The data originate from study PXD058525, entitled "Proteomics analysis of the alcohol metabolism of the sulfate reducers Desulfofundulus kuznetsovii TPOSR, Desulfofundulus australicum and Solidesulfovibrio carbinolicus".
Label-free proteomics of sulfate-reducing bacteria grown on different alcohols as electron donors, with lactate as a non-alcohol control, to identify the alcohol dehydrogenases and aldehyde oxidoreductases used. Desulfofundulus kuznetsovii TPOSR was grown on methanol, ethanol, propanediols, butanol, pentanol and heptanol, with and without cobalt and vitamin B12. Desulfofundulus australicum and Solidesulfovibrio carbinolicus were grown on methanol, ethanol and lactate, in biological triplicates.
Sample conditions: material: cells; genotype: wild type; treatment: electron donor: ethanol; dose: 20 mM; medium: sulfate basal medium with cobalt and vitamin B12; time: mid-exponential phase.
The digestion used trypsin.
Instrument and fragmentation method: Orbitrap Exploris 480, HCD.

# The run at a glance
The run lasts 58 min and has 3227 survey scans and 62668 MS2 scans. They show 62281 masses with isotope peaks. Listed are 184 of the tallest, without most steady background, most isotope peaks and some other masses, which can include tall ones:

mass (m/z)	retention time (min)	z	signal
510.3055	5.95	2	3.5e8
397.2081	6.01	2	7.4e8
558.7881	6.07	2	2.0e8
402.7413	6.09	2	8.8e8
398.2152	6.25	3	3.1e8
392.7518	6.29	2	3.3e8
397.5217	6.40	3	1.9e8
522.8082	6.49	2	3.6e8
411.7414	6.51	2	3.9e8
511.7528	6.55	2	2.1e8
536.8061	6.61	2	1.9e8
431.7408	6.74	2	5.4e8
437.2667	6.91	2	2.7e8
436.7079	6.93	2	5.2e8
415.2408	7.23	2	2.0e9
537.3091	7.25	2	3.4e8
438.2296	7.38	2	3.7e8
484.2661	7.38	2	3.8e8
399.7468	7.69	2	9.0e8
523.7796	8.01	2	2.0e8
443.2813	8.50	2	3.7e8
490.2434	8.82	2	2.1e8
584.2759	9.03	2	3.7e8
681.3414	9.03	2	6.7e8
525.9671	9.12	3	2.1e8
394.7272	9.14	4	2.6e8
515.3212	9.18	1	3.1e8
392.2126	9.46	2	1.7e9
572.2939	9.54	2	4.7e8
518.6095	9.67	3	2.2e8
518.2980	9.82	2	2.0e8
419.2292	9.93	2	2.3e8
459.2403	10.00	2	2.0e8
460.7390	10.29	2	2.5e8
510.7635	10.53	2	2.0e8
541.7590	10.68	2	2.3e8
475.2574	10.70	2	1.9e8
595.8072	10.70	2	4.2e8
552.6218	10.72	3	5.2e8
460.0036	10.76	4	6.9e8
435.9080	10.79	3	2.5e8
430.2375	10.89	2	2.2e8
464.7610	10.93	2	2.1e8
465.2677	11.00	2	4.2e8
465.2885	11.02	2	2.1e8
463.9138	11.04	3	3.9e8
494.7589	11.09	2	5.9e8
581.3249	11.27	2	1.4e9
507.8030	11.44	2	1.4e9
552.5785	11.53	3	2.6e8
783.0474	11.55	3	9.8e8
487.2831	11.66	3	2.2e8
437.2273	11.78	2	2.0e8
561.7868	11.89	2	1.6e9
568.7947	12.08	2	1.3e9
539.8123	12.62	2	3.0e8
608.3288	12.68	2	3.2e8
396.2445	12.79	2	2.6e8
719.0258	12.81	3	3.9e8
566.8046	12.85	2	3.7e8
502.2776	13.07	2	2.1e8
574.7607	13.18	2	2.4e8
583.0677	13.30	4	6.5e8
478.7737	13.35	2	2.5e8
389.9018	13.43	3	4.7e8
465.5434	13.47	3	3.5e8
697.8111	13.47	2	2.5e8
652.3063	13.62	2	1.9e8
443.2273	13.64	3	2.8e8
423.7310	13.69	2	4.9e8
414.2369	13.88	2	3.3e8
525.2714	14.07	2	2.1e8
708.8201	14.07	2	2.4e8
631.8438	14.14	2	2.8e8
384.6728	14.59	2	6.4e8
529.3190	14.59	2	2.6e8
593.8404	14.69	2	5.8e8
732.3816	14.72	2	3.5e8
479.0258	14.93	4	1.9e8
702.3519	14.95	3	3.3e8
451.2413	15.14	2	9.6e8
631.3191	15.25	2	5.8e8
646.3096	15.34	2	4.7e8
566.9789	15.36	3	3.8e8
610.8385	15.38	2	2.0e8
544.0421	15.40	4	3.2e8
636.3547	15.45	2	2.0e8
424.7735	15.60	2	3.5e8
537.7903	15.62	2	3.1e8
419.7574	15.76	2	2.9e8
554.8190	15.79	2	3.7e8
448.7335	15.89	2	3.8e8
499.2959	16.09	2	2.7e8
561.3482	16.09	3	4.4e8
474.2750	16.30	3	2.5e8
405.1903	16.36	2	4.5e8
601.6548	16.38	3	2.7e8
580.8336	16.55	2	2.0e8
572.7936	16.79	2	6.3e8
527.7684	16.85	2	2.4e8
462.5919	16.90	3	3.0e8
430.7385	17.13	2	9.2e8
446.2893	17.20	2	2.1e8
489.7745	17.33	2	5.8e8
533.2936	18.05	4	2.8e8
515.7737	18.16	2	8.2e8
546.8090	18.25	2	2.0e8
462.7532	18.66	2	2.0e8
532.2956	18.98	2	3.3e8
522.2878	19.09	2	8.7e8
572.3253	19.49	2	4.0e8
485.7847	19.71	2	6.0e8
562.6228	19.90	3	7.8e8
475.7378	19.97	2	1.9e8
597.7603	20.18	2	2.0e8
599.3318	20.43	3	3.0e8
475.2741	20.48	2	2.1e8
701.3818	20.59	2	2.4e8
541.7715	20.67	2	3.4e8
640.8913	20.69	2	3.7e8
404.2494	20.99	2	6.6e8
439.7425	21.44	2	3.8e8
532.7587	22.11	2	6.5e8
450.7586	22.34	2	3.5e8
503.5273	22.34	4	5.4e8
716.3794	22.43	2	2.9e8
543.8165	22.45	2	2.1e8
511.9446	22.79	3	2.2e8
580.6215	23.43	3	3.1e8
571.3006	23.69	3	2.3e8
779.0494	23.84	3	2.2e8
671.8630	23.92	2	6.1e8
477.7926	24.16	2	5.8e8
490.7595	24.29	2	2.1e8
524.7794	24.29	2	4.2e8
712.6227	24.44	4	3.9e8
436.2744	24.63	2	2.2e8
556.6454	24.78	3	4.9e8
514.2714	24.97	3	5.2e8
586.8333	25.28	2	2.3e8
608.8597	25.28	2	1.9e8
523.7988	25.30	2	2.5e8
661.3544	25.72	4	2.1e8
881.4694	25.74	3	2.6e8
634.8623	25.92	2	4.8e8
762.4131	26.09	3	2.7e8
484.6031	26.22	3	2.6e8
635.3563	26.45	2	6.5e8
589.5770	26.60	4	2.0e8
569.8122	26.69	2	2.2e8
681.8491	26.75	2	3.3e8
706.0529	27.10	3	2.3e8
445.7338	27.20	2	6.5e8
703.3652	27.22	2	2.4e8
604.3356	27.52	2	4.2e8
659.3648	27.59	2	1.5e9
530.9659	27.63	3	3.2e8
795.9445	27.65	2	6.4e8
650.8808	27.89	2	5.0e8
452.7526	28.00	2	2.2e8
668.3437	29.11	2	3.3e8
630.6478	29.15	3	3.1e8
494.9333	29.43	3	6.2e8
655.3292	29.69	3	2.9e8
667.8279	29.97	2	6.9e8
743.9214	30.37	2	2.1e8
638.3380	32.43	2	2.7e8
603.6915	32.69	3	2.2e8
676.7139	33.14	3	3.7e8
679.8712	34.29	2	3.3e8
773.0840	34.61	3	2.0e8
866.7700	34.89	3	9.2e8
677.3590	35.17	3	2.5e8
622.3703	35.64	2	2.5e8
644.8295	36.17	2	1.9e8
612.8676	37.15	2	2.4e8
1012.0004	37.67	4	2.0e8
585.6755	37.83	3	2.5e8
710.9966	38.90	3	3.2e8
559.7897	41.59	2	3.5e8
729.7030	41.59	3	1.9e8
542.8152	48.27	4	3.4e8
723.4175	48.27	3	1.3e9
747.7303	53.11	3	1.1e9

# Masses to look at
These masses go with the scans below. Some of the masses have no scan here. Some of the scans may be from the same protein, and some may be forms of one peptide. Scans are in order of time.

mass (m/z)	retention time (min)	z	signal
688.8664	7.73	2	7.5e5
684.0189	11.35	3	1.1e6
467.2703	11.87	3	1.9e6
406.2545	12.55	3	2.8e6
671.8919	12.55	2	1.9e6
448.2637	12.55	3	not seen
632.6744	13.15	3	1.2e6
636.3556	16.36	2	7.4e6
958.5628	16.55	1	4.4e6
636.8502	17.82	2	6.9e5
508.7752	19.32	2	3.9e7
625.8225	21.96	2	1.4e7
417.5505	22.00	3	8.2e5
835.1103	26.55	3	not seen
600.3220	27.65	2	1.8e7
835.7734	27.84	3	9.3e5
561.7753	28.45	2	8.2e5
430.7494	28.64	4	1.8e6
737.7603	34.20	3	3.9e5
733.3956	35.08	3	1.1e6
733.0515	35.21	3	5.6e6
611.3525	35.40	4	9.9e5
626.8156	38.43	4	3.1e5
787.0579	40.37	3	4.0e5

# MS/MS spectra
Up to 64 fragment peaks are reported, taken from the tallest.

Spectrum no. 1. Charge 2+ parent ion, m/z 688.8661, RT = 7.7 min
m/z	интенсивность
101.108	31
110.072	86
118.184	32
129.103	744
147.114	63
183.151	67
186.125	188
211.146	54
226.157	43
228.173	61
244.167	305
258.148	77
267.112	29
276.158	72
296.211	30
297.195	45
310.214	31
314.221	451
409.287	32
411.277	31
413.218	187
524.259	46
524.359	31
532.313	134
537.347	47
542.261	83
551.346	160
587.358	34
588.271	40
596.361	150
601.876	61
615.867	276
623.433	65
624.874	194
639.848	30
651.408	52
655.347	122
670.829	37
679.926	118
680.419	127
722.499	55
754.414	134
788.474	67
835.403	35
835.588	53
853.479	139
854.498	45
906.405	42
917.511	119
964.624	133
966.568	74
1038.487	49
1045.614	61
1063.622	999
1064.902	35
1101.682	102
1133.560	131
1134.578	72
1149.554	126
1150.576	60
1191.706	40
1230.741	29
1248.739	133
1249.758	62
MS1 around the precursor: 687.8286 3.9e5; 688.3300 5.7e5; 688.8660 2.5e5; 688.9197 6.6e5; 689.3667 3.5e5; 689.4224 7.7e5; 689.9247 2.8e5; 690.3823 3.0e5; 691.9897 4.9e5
Annotated peaks:
m/z 147.114: y1 +K
m/z 244.167: y2 +P
m/z 835.403: y7
m/z 1149.554: y10 +SQV
m/z 228.173: b2 +VK
m/z 1133.560: b10
m/z 129.103: y1-18
m/z 226.157: y2-18
m/z 211.146: b2-17
m/z 297.195: b3-18
m/z 101.108: immonium K
Putative peptide: VKSQVNQAYDPK
Probability correct: 0.70
Probable co-eluting peptide: KGKPIVVLEHEK, 2+, precursor 688.92. Ions: b2 186.125, y2 276.158, b3 314.221, b4 411.277, y3 413.218, b5 524.359, y4 542.261, b6 623.433, y5 655.347, b7 722.499, y6 754.414, b8 835.588, y7 853.479, b9 964.624, y8 966.568, y9 1063.622, b10 1101.682, y11 1248.739

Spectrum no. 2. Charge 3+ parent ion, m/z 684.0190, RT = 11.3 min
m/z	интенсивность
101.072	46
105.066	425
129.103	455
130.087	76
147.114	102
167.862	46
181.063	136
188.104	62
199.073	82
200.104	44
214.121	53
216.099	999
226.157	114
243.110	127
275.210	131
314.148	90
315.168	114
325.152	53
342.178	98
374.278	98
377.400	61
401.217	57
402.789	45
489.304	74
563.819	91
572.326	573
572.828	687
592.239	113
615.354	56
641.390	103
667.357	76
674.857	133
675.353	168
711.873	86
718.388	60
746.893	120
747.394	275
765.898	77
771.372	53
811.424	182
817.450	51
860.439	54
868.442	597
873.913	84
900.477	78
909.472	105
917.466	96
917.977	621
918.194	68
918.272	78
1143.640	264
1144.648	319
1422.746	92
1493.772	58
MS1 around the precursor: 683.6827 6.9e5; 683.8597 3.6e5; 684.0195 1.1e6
Annotated peaks:
m/z 147.114: y1 +K
m/z 275.210: y2 +K
m/z 374.278: y3 +V
m/z 489.304: y4 +D
m/z 718.388: y6 +ND
m/z 817.450: y7 +V
m/z 1143.640: y10 +PKT
m/z 572.326: y10(2+)
m/z 746.893: y13(2+) +AYD
m/z 811.424: y14(2+) +Q(deam)
m/z 868.442: y15(2+) +N
m/z 917.977: y16(2+) +V
m/z 216.099: b2 +SQ
m/z 315.168: b3 +V
m/z 129.103: y1-18
m/z 130.087: y1-17
m/z 900.477: y8-18
m/z 563.819: y10-17(2+)
m/z 199.073: b2-17
m/z 188.104: a2
m/z 214.121: int(VN)
m/z 226.157: int(PK)
m/z 342.178: int(QVN)
m/z 101.072: immonium Q
m/z 572.828: y10(2+) M+1
m/z 1144.648: y10 M+1
Putative peptide: SQVNQ(deam)AYDPKTVNDDVKK
Probability correct: 0.35
Could also be: SQVNQAYDPKTVNDDVKK via the M+1 peak (0.30); SQVN(deam)QAYDPKTVNDDVKK (0.20)

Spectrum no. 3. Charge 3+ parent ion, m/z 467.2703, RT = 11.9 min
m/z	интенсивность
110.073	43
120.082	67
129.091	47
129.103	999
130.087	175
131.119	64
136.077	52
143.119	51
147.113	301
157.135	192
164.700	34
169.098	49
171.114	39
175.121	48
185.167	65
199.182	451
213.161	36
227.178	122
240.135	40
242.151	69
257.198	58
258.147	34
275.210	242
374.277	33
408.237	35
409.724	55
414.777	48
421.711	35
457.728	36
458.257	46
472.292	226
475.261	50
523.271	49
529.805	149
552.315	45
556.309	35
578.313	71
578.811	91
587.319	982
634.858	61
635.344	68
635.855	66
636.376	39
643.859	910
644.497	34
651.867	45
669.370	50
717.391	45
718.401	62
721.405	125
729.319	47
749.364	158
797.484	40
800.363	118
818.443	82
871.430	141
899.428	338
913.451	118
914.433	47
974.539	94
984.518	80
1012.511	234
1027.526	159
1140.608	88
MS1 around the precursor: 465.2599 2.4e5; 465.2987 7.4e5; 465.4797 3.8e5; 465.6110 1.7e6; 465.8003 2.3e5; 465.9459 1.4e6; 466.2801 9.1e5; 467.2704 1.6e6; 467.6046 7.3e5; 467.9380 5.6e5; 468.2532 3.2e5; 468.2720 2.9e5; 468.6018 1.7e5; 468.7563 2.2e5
Annotated peaks:
m/z 147.113: y1 +K
m/z 275.210: y2 +K
m/z 374.277: y3 +V
m/z 717.391: y7
m/z 818.443: y8 +T
m/z 409.724: y8(2+)
m/z 974.539: y10 +GV
m/z 643.859: y13(2+) +QAI
m/z 242.151: b2 +IQ
m/z 129.103: y1-18
m/z 130.087: y1-17
m/z 257.198: y2-18
m/z 634.858: y13-18(2+)
m/z 635.344: y13-17(2+)
m/z 240.135: int(GVT-18)
m/z 258.147: int(GVT)
Putative peptide: IQAIGVTGNGDVKK
Probability correct: 0.95

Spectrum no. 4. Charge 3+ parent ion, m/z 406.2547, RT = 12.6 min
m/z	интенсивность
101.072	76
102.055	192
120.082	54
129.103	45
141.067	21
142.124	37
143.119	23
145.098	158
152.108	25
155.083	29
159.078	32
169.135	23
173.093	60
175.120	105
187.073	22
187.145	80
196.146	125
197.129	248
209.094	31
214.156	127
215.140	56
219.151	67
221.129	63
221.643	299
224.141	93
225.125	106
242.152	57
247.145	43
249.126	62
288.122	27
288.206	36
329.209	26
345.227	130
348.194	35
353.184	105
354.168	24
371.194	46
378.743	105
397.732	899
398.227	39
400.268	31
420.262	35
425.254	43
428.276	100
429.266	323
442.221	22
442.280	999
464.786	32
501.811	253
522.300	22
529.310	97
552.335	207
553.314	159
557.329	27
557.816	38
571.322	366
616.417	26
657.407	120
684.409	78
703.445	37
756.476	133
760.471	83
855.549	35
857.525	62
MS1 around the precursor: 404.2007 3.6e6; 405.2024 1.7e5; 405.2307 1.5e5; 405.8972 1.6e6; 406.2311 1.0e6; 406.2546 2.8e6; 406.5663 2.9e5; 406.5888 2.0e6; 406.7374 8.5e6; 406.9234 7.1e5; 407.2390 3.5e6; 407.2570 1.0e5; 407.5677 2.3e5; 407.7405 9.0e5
Annotated peaks:
m/z 175.120: y1 +R
m/z 400.268: y3 +KP
m/z 529.310: y4 +E
m/z 657.407: y5 +K
m/z 329.209: y5(2+)
m/z 756.476: y6 +V
m/z 378.743: y6(2+)
m/z 855.549: y7 +V
m/z 428.276: y7(2+)
m/z 501.811: y8(2+) +F
m/z 552.335: y9(2+) +T
m/z 215.140: b2 +LT
m/z 197.129: b2-18
m/z 464.786: b8-17(2+)
m/z 187.145: a2
m/z 348.194: int(TFV)
m/z 102.055: immonium E
m/z 120.082: immonium F
Putative peptide: LTFVVKEKPR
Probability correct: 0.99
Probable co-eluting peptide: TADAPGSSIKLR, 3+, precursor 405.90. Ions: b2 173.093, b3 288.122, y2 288.206, y5 616.417, y6 703.445, y7 760.471, y8 857.525

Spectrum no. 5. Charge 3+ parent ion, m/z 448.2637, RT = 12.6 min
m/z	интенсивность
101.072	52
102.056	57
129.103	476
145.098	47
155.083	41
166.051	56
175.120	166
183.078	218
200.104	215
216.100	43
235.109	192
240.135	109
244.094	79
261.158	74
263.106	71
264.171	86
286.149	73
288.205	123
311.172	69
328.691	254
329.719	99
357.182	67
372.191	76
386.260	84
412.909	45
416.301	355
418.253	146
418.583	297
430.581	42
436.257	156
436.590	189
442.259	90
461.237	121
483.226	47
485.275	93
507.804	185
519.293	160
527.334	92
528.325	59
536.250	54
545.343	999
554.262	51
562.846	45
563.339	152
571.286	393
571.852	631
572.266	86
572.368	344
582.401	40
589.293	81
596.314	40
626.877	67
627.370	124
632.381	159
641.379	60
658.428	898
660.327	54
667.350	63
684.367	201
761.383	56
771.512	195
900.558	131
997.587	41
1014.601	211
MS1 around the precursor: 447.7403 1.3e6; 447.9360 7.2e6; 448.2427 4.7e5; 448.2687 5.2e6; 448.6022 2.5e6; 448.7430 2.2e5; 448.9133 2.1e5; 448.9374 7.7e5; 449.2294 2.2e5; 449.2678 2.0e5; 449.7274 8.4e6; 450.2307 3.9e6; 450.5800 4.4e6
Annotated peaks:
m/z 261.158: y3 +GGK
m/z 461.237: y5 +AE
m/z 589.293: y6 +Q
m/z 660.327: y7 +A
m/z 761.383: y8 +T
m/z 582.401: b6
m/z 129.103: y1-18
m/z 372.191: y4-18
m/z 571.286: y6-18
m/z 572.266: y6-17
m/z 286.149: y6-18(2+)
m/z 442.259: parent-18(3+)
m/z 101.072: immonium Q
m/z 102.056: immonium E
Putative peptide: LKALGVTAQAEGGK
Probability correct: 0.90

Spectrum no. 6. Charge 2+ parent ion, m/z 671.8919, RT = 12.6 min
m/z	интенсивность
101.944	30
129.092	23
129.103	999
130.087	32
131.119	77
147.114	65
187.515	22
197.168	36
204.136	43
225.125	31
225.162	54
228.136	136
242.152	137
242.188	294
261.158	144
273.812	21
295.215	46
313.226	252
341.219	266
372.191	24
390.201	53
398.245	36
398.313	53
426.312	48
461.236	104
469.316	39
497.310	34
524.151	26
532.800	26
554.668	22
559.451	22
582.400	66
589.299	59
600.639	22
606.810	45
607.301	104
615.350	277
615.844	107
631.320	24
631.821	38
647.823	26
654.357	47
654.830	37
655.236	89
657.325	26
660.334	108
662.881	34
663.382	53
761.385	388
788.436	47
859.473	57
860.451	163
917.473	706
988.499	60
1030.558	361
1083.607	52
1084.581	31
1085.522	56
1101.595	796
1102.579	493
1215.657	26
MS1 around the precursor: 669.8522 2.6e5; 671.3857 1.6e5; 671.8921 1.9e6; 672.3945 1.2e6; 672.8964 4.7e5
Same neutral mass as scan 5, at another charge and at about the same time. The peaks in common include that scan's b6, y3, y5, y6, y7 and y8.
Annotated peaks:
m/z 147.114: y1 +K
m/z 204.136: y2 +G
m/z 261.158: y3 +G
m/z 390.201: y4 +E
m/z 461.236: y5 +A
m/z 589.299: y6 +Q
m/z 660.334: y7 +A
m/z 761.385: y8 +T
m/z 860.451: y9 +V
m/z 917.473: y10 +G
m/z 1030.558: y11 +L
m/z 1101.595: y12 +A
m/z 615.350: y13(2+) +K
m/z 242.188: b2 +LK
m/z 313.226: b3 +A
m/z 426.312: b4 +L
m/z 582.400: b6 +GV
m/z 129.103: y1-18
m/z 130.087: y1-17
m/z 372.191: y4-18
m/z 1084.581: y12-17
m/z 225.162: b2-17
m/z 295.215: b3-18
m/z 398.313: a4
m/z 662.881: parent-18(2+)
m/z 663.382: parent-17(2+)
m/z 242.152: int(ALG)
m/z 341.219: int(ALGV)
Putative peptide: LKALGVTAQAEGGK
Probability correct: 0.99

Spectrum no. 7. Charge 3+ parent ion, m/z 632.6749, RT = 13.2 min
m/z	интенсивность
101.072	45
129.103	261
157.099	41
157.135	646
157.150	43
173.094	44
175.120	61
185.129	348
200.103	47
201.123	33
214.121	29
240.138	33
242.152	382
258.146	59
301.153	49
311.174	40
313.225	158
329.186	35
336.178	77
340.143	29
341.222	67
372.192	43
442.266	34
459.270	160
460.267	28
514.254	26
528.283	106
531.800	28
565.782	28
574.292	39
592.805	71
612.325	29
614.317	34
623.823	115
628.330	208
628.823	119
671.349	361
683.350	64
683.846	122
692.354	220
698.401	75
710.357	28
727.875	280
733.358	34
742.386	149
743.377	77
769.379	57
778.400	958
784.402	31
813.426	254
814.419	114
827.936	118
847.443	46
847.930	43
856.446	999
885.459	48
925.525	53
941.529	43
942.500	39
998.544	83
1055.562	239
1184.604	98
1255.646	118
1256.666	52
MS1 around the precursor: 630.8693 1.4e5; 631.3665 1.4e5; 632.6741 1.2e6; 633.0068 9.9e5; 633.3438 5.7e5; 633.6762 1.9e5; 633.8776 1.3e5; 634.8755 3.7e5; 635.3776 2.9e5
Annotated peaks:
m/z 175.120: y1 +R
m/z 459.270: y5
m/z 574.292: y6 +D
m/z 671.349: y7 +P
m/z 336.178: y7(2+)
m/z 742.386: y8 +A
m/z 813.426: y9 +A
m/z 941.529: y10 +K
m/z 998.544: y11 +G
m/z 1055.562: y12 +G
m/z 528.283: y12(2+)
m/z 1184.604: y13 +E
m/z 592.805: y13(2+)
m/z 1255.646: y14 +A
m/z 628.330: y14(2+)
m/z 692.354: y15(2+) +Q
m/z 727.875: y16(2+) +A
m/z 778.400: y17(2+) +T
m/z 827.936: y18(2+) +V
m/z 856.446: y19(2+) +G
m/z 185.129: b2 +AL
m/z 242.152: b3 +G
m/z 341.222: b4 +V
m/z 442.266: b5 +T
m/z 683.350: y15-18(2+)
m/z 683.846: y15-17(2+)
m/z 847.443: y19-18(2+)
m/z 847.930: y19-17(2+)
m/z 710.357: b16-18(2+)
m/z 157.135: a2
m/z 313.225: a4
m/z 129.103: int(GV-28)
m/z 157.099: int(GV)
m/z 173.094: int(TA)
m/z 200.103: int(AQ)
m/z 201.123: int(VT)
m/z 214.121: int(AAA)
m/z 240.138: int(AAP)
m/z 258.146: int(GVT)
m/z 301.153: int(TAQ)
m/z 329.186: int(GVTA)
m/z 372.192: int(TAQA)
m/z 101.072: immonium Q
Putative peptide: ALGVTAQAEGGKAAPDAAAAR
Probability correct: 0.99

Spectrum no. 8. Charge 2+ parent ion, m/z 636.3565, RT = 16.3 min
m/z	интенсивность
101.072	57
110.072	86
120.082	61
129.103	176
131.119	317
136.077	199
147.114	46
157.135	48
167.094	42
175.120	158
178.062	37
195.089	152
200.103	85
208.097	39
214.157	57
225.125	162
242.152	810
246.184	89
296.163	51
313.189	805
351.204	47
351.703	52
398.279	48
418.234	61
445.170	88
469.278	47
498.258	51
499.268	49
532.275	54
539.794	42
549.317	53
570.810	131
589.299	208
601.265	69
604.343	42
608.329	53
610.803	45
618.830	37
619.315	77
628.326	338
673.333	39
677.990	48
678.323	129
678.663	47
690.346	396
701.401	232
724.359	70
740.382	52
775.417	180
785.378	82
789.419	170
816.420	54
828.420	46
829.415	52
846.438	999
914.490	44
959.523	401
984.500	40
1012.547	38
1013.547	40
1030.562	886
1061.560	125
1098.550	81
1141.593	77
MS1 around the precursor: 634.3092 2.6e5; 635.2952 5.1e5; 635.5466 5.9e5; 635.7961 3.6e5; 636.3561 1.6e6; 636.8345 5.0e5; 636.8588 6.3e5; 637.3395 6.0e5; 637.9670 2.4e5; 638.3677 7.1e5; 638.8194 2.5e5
Compared with scan 3, the neutral mass is about 128.09 Da lighter. Recurring here: that scan's b2 and y1. Shifted by that mass: that scan's y3 to 246.184 (y2 here), y7 to 589.299 (y6 here), y8 to 690.346 (y7 here), y10 to 846.438 (y9 here).
Annotated peaks:
m/z 147.114: y1 +K
m/z 246.184: y2 +V
m/z 418.234: y4 +GD
m/z 532.275: y5 +N
m/z 589.299: y6 +G
m/z 690.346: y7 +T
m/z 789.419: y8 +V
m/z 846.438: y9 +G
m/z 959.523: y10 +I
m/z 1030.562: y11 +A
m/z 242.152: b2 +IQ
m/z 313.189: b3 +A
m/z 129.103: y1-18
m/z 828.420: y9-18
m/z 829.415: y9-17
m/z 1012.547: y11-18
m/z 1141.593: y12-17
m/z 570.810: y12-18(2+)
m/z 225.125: b2-17
m/z 296.163: b3-17
m/z 214.157: a2
m/z 200.103: int(QA)
m/z 101.072: immonium Q
m/z 1013.547: y11-18 M+1
Putative peptide: IQAIGVTGNGDVK
Probability correct: 0.99
Probable co-eluting peptide: GHFRPEFLNR, 2+, precursor 636.83. Ions: y1 175.120, b2 195.089, b4 498.258, y4 549.317, b6 724.359, y6 775.417, b9 1098.550

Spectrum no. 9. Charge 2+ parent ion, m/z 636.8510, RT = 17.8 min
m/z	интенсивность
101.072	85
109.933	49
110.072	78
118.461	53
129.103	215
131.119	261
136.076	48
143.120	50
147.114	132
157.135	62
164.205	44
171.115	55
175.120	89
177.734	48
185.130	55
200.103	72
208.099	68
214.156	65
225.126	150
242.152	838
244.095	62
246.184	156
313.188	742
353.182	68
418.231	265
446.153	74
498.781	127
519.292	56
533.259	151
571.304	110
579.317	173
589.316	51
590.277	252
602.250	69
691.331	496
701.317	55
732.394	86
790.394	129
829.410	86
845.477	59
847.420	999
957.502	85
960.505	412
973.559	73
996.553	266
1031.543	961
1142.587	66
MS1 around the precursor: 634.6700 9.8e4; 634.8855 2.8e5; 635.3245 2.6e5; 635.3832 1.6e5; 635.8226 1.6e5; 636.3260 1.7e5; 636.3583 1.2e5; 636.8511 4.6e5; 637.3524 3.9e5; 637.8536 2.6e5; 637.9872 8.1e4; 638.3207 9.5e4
Compared with scan 8, this peptide measures about 0.99 Da heavier. The peaks in common include that scan's b2, b3, y1, y2 and y4. Moved by the same mass: that scan's y5 to 533.259, y6 to 590.277, y7 to 691.331, y8 to 790.394, y9 to 847.420.
Annotated peaks:
m/z 147.114: y1 +K
m/z 246.184: y2 +V
m/z 418.231: y4 +GD
m/z 533.259: y5 +N(deam)
m/z 590.277: y6 +G
m/z 691.331: y7 +T
m/z 790.394: y8 +V
m/z 847.420: y9 +G
m/z 960.505: y10 +I
m/z 1031.543: y11 +A
m/z 242.152: b2 +IQ
m/z 313.188: b3 +A
m/z 129.103: y1-18
m/z 829.410: y9-18
m/z 571.304: y12-18(2+)
m/z 225.126: b2-17
m/z 214.156: a2
m/z 143.120: int(IG-28)
m/z 157.135: int(AI-28)
m/z 171.115: int(IG)
m/z 185.130: int(AI)
m/z 200.103: int(QA)
m/z 101.072: immonium Q
Putative peptide: IQAIGVTGN(deam)GDVK
Probability correct: 0.99

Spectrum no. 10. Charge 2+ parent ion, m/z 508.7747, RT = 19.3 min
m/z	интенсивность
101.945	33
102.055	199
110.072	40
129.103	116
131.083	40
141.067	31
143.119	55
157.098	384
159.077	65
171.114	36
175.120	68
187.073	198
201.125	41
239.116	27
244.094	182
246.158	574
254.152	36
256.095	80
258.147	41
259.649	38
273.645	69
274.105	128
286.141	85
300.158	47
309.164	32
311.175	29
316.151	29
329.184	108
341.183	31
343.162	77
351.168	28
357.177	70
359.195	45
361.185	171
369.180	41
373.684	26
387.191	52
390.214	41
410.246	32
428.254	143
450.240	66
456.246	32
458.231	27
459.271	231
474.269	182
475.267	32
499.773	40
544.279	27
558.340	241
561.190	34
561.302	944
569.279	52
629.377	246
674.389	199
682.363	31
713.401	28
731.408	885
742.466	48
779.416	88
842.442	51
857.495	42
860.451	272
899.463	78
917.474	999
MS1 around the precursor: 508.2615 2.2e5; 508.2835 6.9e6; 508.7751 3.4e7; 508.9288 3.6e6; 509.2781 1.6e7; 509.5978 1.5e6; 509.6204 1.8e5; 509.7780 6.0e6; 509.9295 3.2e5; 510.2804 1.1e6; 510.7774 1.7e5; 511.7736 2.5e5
Annotated peaks:
m/z 175.120: y1 +R
m/z 246.158: y2 +A
m/z 361.185: y3 +D
m/z 474.269: y4 +L
m/z 561.302: y5 +S
m/z 674.389: y6 +L
m/z 731.408: y7 +G
m/z 860.451: y8 +E
m/z 917.474: y9 +G
m/z 157.098: b2 +VG
m/z 286.141: b3 +E
m/z 343.162: b4 +G
m/z 456.246: b5 +L
m/z 544.279: y5-17
m/z 329.184: y6-17(2+)
m/z 713.401: y7-18
m/z 899.463: y9-18
m/z 450.240: y9-18(2+)
m/z 129.103: a2
m/z 258.147: a3
m/z 428.254: a5
m/z 499.773: parent-18(2+)
m/z 143.119: int(GL-28)
m/z 171.114: int(GL)
m/z 187.073: int(GE)
m/z 201.125: int(LS)
m/z 244.094: int(GEG)
m/z 300.158: int(EGL)
m/z 316.151: int(SLD)
m/z 357.177: int(GEGL)
m/z 102.055: immonium E
Putative peptide: VGEGLSLDAR
Probability correct: 0.99
Probable co-eluting peptide: ASDLAVGLGGR, 2+, precursor 508.28. Ions: b2 159.077, b3 274.105, b4 387.191, y5 459.271, y6 558.340, y7 629.377, y8 742.466

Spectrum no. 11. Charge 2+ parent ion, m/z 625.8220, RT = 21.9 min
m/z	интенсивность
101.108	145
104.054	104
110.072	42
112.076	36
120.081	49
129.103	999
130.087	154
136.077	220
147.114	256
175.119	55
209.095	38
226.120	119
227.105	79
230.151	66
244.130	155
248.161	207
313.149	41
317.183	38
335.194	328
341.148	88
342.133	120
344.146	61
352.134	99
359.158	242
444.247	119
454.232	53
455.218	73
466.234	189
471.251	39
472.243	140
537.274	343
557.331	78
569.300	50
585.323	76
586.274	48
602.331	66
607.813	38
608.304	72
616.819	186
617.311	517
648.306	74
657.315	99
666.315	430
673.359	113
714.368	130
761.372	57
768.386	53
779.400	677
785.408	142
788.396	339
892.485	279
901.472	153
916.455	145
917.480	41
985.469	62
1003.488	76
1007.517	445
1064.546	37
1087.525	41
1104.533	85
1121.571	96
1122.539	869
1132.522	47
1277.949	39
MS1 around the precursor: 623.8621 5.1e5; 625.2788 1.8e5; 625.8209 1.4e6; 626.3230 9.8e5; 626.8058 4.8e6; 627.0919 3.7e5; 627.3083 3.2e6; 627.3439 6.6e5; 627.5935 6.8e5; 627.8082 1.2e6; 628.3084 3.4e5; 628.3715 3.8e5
Annotated peaks:
m/z 147.114: y1 +K
m/z 248.161: y2 +T
m/z 335.194: y3 +S
m/z 466.234: y4 +M
m/z 537.274: y5 +A
m/z 666.315: y6 +E
m/z 779.400: y7 +L
m/z 892.485: y8 +I
m/z 1007.517: y9 +D
m/z 1122.539: y10 +D
m/z 244.130: b2 +KD
m/z 359.158: b3 +D
m/z 472.243: b4 +I
m/z 585.323: b5 +L
m/z 714.368: b6 +E
m/z 785.408: b7 +A
m/z 916.455: b8 +M
m/z 1003.488: b9 +S
m/z 1104.533: b10 +T
m/z 129.103: y1-18
m/z 130.087: y1-17
m/z 230.151: y2-18
m/z 317.183: y3-18
m/z 648.306: y6-18
m/z 226.120: b2-18
m/z 227.105: b2-17
m/z 341.148: b3-18
m/z 342.133: b3-17
m/z 454.232: b4-18
m/z 455.218: b4-17
m/z 768.386: b7-17
m/z 985.469: b9-18
m/z 101.108: a1
m/z 444.247: a4
m/z 557.331: a5
m/z 616.819: parent-18(2+)
m/z 617.311: parent-17(2+)
m/z 344.146: int(DDI)
m/z 471.251: int(DILE)
m/z 104.054: immonium M
Putative peptide: KDDILEAMSTK
Probability correct: 0.99
Probable co-eluting peptide: MGYIDAAQVER, 2+, precursor 626.81. Ions: y1 175.119, b3 352.134, y5 602.331, y7 788.396, y8 901.472, y9 1064.546, y10 1121.571

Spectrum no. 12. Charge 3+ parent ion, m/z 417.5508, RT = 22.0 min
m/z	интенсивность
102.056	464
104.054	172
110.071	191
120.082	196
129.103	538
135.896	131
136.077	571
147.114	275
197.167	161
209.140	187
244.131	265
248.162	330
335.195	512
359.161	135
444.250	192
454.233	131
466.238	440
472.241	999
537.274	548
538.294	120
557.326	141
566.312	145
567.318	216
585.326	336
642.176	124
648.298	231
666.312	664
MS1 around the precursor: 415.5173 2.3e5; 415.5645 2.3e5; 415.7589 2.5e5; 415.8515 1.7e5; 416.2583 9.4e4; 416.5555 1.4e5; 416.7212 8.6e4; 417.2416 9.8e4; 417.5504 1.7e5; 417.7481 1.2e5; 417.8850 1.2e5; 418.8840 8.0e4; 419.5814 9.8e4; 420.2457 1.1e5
The same neutral mass as scan 11, in a different charge state and at about the same time. Recurring here: scan 11's b4, b5, y1, y2, y3, y4, y5 and y6.
Annotated peaks:
m/z 147.114: y1 +K
m/z 248.162: y2 +T
m/z 335.195: y3 +S
m/z 466.238: y4 +M
m/z 537.274: y5 +A
m/z 666.312: y6 +E
m/z 244.131: b2 +KD
m/z 359.161: b3 +D
m/z 472.241: b4 +I
m/z 585.326: b5 +L
m/z 129.103: y1-18
m/z 454.233: b4-18
m/z 567.318: b5-18
m/z 444.250: a4
m/z 102.056: immonium E
m/z 104.054: immonium M
Putative peptide: KDDILEAMSTK
Probability correct: 0.99

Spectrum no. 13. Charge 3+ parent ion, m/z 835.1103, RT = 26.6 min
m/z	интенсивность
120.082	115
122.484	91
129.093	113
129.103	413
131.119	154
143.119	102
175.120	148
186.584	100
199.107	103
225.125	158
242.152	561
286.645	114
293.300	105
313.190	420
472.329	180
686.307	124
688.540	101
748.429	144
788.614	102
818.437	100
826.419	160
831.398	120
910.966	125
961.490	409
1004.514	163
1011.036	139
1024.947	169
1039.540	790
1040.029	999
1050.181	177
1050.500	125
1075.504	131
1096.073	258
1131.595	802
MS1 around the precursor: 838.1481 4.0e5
Annotated peaks:
m/z 910.966: y17(2+)
m/z 961.490: y18(2+) +T
m/z 1039.540: y20(2+) +GV
m/z 1096.073: y21(2+) +I
m/z 1131.595: y22(2+) +A
m/z 242.152: b2 +IQ
m/z 313.190: b3 +A
m/z 129.103: y1-18
m/z 225.125: b2-17
m/z 1011.036: b20-17(2+)
Putative peptide: IQAIGVTGNGDVKKDDILEAMSTK
Probability correct: 0.60

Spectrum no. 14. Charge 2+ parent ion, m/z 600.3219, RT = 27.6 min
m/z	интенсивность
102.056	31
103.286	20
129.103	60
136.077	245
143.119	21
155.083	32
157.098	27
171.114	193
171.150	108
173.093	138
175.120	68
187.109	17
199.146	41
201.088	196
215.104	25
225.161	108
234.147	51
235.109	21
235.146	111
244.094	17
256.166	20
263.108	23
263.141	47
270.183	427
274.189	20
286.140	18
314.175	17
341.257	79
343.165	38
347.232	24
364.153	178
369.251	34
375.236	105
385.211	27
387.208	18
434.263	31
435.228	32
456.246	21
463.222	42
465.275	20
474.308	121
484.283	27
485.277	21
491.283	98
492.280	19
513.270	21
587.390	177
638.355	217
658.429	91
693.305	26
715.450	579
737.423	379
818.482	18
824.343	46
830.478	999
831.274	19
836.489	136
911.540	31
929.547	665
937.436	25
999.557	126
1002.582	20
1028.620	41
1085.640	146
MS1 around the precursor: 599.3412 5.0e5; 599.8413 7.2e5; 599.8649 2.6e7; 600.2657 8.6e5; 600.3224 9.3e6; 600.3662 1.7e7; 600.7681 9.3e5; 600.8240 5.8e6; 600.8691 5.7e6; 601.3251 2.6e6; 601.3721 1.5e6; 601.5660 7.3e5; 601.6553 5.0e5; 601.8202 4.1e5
Annotated peaks:
m/z 234.147: y2 +SK
m/z 347.232: y3 +I
m/z 434.263: y4 +S
m/z 491.283: y5 +G
m/z 638.355: y6 +F
m/z 737.423: y7 +V
m/z 836.489: y8 +V
m/z 999.557: y9 +Y
m/z 201.088: b2 +AE
m/z 364.153: b3 +Y
m/z 463.222: b4 +V
m/z 129.103: y1-18
m/z 818.482: y8-18
m/z 173.093: a2
m/z 435.228: a4
m/z 102.056: immonium E
m/z 136.077: immonium Y
Putative peptide: AEYVVFGSISK
Probability correct: 0.99
Probable co-eluting peptide: LGVVDGALVTVR, 2+, precursor 599.86. Ions: b2 171.114, y1 175.120, b3 270.183, y2 274.189, b4 369.251, y3 375.236, y4 474.308, y5 587.390, y6 658.429, y7 715.450, y8 830.478, y9 929.547, y10 1028.620, y11 1085.640

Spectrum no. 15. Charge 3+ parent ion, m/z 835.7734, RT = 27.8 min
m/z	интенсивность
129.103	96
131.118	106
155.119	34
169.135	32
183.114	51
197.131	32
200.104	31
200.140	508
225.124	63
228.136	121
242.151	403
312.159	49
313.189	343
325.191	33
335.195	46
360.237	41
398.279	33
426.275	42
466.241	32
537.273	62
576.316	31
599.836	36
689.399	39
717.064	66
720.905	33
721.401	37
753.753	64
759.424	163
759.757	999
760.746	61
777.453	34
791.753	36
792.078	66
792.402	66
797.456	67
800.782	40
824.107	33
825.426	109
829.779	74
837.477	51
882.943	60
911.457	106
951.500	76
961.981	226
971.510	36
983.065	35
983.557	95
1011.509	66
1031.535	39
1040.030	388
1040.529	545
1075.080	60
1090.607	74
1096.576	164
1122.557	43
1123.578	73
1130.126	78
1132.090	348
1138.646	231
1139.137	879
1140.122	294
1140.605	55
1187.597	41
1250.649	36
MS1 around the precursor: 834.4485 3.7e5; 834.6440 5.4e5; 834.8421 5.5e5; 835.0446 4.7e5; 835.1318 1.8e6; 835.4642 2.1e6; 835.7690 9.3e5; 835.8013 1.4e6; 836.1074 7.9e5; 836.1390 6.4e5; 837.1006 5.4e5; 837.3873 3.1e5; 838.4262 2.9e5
Annotated peaks:
m/z 335.195: y3 +STK
m/z 466.241: y4 +M
m/z 537.273: y5 +A
m/z 1122.557: y10
m/z 1250.649: y11 +K
m/z 825.426: y15(2+)
m/z 882.943: y16(2+) +N(deam)
m/z 911.457: y17(2+) +G
m/z 961.981: y18(2+) +T
m/z 1011.509: y19(2+) +V
m/z 1040.030: y20(2+) +G
m/z 1096.576: y21(2+) +I
m/z 1132.090: y22(2+) +A
m/z 242.151: b2 +IQ
m/z 313.189: b3 +A
m/z 426.275: b4 +I
m/z 129.103: y1-18
m/z 1123.578: y22-17(2+)
m/z 1187.597: y23-17(2+)
m/z 225.124: b2-17
m/z 398.279: a4
m/z 829.779: parent-17(3+)
m/z 1040.529: y20(2+) M+1
Putative peptide: IQAIGVTGN(deam)GDVKKDDILEAMSTK via the M+1 peak
Probability correct: 0.90

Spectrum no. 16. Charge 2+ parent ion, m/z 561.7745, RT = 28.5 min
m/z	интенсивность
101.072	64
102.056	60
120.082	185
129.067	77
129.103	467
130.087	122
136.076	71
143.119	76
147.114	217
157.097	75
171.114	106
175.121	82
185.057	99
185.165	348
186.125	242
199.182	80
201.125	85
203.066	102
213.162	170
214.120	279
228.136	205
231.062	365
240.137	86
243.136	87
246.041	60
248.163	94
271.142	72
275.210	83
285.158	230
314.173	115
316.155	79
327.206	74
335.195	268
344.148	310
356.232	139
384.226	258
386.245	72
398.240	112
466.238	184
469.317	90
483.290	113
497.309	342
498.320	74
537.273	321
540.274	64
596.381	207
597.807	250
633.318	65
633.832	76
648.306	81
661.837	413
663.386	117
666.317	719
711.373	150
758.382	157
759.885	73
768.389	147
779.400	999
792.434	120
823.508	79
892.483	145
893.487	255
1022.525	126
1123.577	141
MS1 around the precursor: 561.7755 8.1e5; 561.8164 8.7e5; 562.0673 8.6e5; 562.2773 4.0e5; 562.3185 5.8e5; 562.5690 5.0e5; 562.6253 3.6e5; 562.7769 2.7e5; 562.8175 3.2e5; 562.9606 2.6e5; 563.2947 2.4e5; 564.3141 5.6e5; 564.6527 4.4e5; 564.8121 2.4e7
Relative to scan 11, the neutral mass is about 128.10 Da lighter. The peaks in common include that scan's y1, y2, y3, y4, y5, y6, y7 and y8. Moved by the same mass: that scan's b3 to 231.062 (b2 here), b4 to 344.148 (b3 here).
Annotated peaks:
m/z 147.114: y1 +K
m/z 248.163: y2 +T
m/z 335.195: y3 +S
m/z 466.238: y4 +M
m/z 537.273: y5 +A
m/z 666.317: y6 +E
m/z 779.400: y7 +L
m/z 892.483: y8 +I
m/z 231.062: b2 +DD
m/z 344.148: b3 +I
m/z 129.103: y1-18
m/z 130.087: y1-17
m/z 648.306: y6-18
m/z 203.066: a2
m/z 316.155: a3
m/z 314.173: int(LEA)
m/z 102.056: immonium E
Putative peptide: DDILEAMSTK
Probability correct: 0.99
Probable co-eluting peptide: IVGGVAVINVGAATETEMKEKK, 4+, precursor 561.82. Ions: b2 213.162, y2 275.210, b4 327.206, b6 497.309, b7 596.381, y5 663.386, y6 792.434, b9 823.508, y7 893.487, y8 1022.525, y9 1123.577

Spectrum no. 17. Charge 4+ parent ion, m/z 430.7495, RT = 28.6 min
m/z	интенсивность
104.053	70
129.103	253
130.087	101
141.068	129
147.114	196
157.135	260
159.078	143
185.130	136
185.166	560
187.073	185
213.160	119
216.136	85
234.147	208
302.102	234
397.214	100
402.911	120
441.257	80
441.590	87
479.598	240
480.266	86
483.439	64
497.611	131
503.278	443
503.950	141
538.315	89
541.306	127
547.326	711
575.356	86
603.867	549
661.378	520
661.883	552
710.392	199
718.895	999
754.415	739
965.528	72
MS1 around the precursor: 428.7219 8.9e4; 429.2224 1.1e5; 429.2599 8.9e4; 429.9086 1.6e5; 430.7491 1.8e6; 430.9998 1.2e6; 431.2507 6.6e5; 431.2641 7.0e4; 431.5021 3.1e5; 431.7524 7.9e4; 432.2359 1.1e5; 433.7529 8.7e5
Annotated peaks:
m/z 147.114: y1 +K
m/z 234.147: y2 +S
m/z 397.214: y3 +Y
m/z 547.326: y9(2+)
m/z 603.867: y10(2+) +L
m/z 402.911: y10(3+)
m/z 661.378: y11(2+) +D
m/z 441.257: y11(3+)
m/z 718.895: y12(2+) +D
m/z 479.598: y12(3+)
m/z 754.415: y13(2+) +A
m/z 503.278: y13(3+)
m/z 213.160: b2 +VL
m/z 129.103: y1-18
m/z 130.087: y1-17
m/z 216.136: y2-18
m/z 538.315: y9-18(2+)
m/z 185.166: a2
m/z 157.135: int(LA-28)
m/z 159.078: int(AD-28)
m/z 185.130: int(LA)
m/z 187.073: int(AD)
m/z 302.102: int(ADD)
m/z 441.590: y11(3+) M+1
m/z 661.883: y11(2+) M+1
Putative peptide: VLADDLGKIRELYSK
Probability correct: 0.99

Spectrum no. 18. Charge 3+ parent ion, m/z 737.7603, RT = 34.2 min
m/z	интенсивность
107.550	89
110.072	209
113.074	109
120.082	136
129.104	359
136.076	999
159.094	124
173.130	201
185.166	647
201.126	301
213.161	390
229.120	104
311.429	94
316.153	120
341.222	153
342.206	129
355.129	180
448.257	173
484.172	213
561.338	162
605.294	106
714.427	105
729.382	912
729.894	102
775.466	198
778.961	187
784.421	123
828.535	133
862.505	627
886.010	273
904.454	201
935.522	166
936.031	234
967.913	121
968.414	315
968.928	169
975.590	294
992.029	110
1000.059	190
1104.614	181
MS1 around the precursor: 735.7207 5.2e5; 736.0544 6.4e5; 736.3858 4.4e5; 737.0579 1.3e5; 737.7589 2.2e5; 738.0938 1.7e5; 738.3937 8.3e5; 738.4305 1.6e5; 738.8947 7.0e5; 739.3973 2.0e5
Annotated peaks:
m/z 714.427: y13(2+)
m/z 778.961: y14(2+) +E
m/z 886.010: y16(2+) +DV
m/z 935.522: y17(2+) +V
m/z 1000.059: y18(2+) +E
m/z 213.161: b2 +IV
m/z 342.206: b3 +E
m/z 784.421: b7
m/z 129.104: y1-18
m/z 185.166: a2
m/z 936.031: y17(2+) M+1
Putative peptide: IVEVDVEGNSILDKEVVILK
Probability correct: 0.90
Probable co-eluting peptide: QNEELSTLLSSVR, 2+, precursor 738.39. Ions: y4 448.257, y5 561.338, y8 862.505, y9 975.590

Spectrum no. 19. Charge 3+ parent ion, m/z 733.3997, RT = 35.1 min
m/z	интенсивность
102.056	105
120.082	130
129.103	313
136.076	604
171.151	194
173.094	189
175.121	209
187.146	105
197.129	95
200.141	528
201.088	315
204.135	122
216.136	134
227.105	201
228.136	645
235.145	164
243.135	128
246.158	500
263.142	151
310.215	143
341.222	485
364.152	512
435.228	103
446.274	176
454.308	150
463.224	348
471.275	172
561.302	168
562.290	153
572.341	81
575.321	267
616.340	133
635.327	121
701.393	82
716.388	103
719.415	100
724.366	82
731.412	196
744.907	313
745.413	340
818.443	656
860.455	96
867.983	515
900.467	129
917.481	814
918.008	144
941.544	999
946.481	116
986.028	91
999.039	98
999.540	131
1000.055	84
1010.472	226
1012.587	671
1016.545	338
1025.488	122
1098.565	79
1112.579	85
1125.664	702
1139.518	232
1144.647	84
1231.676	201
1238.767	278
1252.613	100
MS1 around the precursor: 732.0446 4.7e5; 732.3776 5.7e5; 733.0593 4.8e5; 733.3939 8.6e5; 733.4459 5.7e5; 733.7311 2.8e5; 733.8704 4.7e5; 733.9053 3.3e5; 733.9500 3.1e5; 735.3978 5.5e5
Annotated peaks:
m/z 175.121: y1 +R
m/z 246.158: y2 +A
m/z 561.302: y5 +SLD
m/z 731.412: y7 +GL
m/z 860.455: y8 +E
m/z 917.481: y9 +G
m/z 1016.545: y10 +V
m/z 1144.647: y11 +K
m/z 1231.676: y12 +S
m/z 616.340: y12(2+)
m/z 716.388: y14(2+) +SI
m/z 744.907: y15(2+) +G
m/z 818.443: y16(2+) +F
m/z 867.983: y17(2+) +V
m/z 999.039: y19(2+) +YV
m/z 201.088: b2 +AE
m/z 364.152: b3 +Y
m/z 463.224: b4 +V
m/z 562.290: b5 +V
m/z 173.094: a2
m/z 435.228: a4
m/z 216.136: int(SK)
m/z 235.145: int(YV-28)
m/z 263.142: int(YV)
m/z 102.056: immonium E
m/z 120.082: immonium F
m/z 136.076: immonium Y
m/z 745.413: y15(2+) M+1
m/z 999.540: y19(2+) M+1
Putative peptide: AEYVVFGSISKVGEGLSLDAR via the M+1 peak
Probability correct: 0.90

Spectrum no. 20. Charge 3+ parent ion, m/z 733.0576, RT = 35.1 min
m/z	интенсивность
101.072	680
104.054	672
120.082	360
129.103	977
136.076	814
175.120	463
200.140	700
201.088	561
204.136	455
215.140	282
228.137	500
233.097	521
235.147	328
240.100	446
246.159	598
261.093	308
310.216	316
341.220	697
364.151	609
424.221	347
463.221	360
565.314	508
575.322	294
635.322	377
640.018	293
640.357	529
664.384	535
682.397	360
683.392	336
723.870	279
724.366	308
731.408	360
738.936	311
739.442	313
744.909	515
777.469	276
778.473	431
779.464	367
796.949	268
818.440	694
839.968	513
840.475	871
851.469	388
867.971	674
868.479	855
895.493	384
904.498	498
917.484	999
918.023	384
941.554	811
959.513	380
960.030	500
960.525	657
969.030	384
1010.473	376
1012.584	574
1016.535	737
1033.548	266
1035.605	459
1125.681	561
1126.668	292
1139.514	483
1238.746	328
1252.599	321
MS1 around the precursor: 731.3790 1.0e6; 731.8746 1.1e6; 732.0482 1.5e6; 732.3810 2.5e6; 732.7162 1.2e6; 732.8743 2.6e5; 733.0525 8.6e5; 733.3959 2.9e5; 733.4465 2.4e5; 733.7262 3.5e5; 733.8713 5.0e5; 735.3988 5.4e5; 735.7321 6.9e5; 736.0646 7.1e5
Against scan 14, this peptide measures about 997.52 Da heavier. Shared peaks include that scan's b2, b3 and b4.
Annotated peaks:
m/z 175.120: y1 +R
m/z 246.159: y2 +A
m/z 731.408: y7
m/z 917.484: y9 +GE
m/z 1016.535: y10 +V
m/z 744.909: y15(2+)
m/z 818.440: y16(2+) +F
m/z 867.971: y17(2+) +V
m/z 201.088: b2 +AE
m/z 364.151: b3 +Y
m/z 463.221: b4 +V
m/z 120.082: immonium F
m/z 136.076: immonium Y
m/z 868.479: y17(2+) M+1
Putative peptide: AEYVVFGSISKVGEGLSLDAR
Probability correct: 0.99

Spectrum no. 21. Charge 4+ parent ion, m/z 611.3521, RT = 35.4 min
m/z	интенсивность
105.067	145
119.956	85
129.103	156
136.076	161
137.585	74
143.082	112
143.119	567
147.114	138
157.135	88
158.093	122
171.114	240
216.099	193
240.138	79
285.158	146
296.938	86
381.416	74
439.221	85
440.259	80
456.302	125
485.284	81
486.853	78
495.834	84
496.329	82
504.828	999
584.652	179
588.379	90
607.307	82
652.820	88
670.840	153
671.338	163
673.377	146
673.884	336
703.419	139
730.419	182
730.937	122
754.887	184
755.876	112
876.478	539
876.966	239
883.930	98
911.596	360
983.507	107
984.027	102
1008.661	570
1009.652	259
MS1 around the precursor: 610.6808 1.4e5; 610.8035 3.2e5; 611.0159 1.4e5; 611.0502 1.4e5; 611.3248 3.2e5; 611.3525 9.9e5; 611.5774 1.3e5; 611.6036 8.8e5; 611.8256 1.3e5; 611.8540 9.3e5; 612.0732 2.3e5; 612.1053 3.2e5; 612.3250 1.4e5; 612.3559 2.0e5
Annotated peaks:
m/z 147.114: y1 +K
m/z 588.379: y5
m/z 911.596: y8 +PIL
m/z 456.302: y8(2+)
m/z 1008.661: y9 +P
m/z 504.828: y9(2+)
m/z 171.114: b2 +AV
m/z 285.158: b3 +N
m/z 129.103: y1-18
m/z 652.820: b14-17(2+)
m/z 143.119: a2
Putative peptide: AVNAADALHSVQGSLPPILAEKLK
Probability correct: 0.90

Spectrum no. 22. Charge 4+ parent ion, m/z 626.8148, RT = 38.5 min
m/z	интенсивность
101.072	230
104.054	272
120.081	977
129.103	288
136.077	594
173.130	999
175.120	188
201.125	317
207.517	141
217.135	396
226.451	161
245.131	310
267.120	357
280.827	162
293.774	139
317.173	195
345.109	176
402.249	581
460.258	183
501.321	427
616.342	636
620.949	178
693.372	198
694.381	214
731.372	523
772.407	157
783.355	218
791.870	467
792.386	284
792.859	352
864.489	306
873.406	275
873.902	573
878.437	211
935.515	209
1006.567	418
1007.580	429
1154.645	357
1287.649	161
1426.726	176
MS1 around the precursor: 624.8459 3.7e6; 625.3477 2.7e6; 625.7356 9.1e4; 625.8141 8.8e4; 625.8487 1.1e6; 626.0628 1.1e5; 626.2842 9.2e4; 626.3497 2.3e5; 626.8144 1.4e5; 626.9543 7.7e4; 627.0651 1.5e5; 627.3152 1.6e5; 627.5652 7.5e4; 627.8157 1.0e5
Annotated peaks:
m/z 175.120: y1 +R
m/z 402.249: y3 +QV
m/z 501.321: y4 +V
m/z 616.342: y5 +D
m/z 731.372: y6 +D
m/z 878.437: y7 +F
m/z 201.125: b2 +TV
m/z 173.130: a2
m/z 345.109: int(NDD)
m/z 101.072: immonium Q
m/z 104.054: immonium M
m/z 120.081: immonium F
m/z 136.077: immonium Y
Putative peptide: TVNDDVKKLFDMGYFDDVQVR
Probability correct: 0.90

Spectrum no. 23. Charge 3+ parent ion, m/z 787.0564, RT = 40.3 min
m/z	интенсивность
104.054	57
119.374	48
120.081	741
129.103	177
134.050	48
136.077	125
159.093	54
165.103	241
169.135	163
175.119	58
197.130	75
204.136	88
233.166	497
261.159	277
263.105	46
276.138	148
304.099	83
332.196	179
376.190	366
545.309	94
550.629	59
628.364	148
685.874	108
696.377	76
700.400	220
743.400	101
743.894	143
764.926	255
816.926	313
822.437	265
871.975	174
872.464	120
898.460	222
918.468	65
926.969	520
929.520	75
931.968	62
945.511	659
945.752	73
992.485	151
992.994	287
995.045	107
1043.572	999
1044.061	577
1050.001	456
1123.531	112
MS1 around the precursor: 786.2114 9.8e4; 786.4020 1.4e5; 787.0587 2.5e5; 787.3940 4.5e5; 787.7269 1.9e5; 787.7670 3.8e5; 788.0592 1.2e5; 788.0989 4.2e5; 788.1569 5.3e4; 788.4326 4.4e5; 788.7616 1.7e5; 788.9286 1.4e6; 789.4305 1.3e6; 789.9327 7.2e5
Annotated peaks:
m/z 204.136: y2 +GK
m/z 332.196: y4 +AG
m/z 545.309: y6 +NV
m/z 929.520: y9 +RLD
m/z 628.364: y12(2+) +VQV
m/z 685.874: y13(2+) +D
m/z 743.400: y14(2+) +D
m/z 816.926: y15(2+) +F
m/z 898.460: y16(2+) +Y
m/z 926.969: y17(2+) +G
m/z 992.485: y18(2+) +M
m/z 1123.531: y20(2+) +FD
m/z 261.159: b2 +LF
m/z 376.190: b3 +D
m/z 1050.001: b18(2+)
m/z 129.103: y1-18
m/z 918.468: y17-17(2+)
m/z 233.166: a2
m/z 263.105: int(FD)
m/z 304.099: int(DMG)
m/z 104.054: immonium M
m/z 120.081: immonium F
m/z 136.077: immonium Y
m/z 992.994: y18(2+) M+1
Putative peptide: LFDMGYFDDVQVRLDNVAGGK
Probability correct: 0.99

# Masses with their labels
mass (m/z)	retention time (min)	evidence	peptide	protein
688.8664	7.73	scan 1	VKSQVNQAYDPK (uncertain)	bamA, if the peptide is right
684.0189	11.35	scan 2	SQVNQ(deam)AYDPKTVNDDVKK (uncertain)	bamA
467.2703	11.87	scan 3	IQAIGVTGNGDVKK	bamA
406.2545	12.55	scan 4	LTFVVKEKPR	bamA
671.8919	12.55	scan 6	LKALGVTAQAEGGK	bamA
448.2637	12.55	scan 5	LKALGVTAQAEGGK	bamA
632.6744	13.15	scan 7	ALGVTAQAEGGKAAPDAAAAR	bamA
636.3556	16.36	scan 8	IQAIGVTGNGDVK	bamA
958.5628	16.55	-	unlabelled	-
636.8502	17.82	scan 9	IQAIGVTGN(deam)GDVK	bamA
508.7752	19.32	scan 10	VGEGLSLDAR	bamA
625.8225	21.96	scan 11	KDDILEAMSTK	bamA
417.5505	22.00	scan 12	KDDILEAMSTK	bamA
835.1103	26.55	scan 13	IQAIGVTGNGDVKKDDILEAMSTK (uncertain)	bamA, if the peptide is right
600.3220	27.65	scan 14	AEYVVFGSISK	bamA
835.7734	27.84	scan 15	IQAIGVTGN(deam)GDVKKDDILEAMSTK via the M+1 peak	bamA
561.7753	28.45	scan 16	DDILEAMSTK	bamA
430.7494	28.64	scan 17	VLADDLGKIRELYSK	bamA
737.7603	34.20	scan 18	IVEVDVEGNSILDKEVVILK	bamA
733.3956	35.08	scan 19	AEYVVFGSISKVGEGLSLDAR via the M+1 peak	bamA
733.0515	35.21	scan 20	AEYVVFGSISKVGEGLSLDAR	bamA
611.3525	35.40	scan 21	AVNAADALHSVQGSLPPILAEKLK	bamA
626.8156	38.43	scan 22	TVNDDVKKLFDMGYFDDVQVR	bamA
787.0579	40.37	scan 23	LFDMGYFDDVQVRLDNVAGGK	bamA

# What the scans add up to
- Scans 2, 3, 4, 5, 6, 7, 8, 9, 10, 11, 12, 14, 15, 16, 17, 18, 19, 20, 21, 22 and 23: 17 peptides of Outer membrane protein assembly factor BamA (bamA, A0A4P6HHS7, Solidesulfovibrio carbinolicus). These scans cover residues 38-82, 90-110, 160-179, 182-220, 222-255 and 264-278 of its 886 residues. Scans 1 and 13 may belong here too.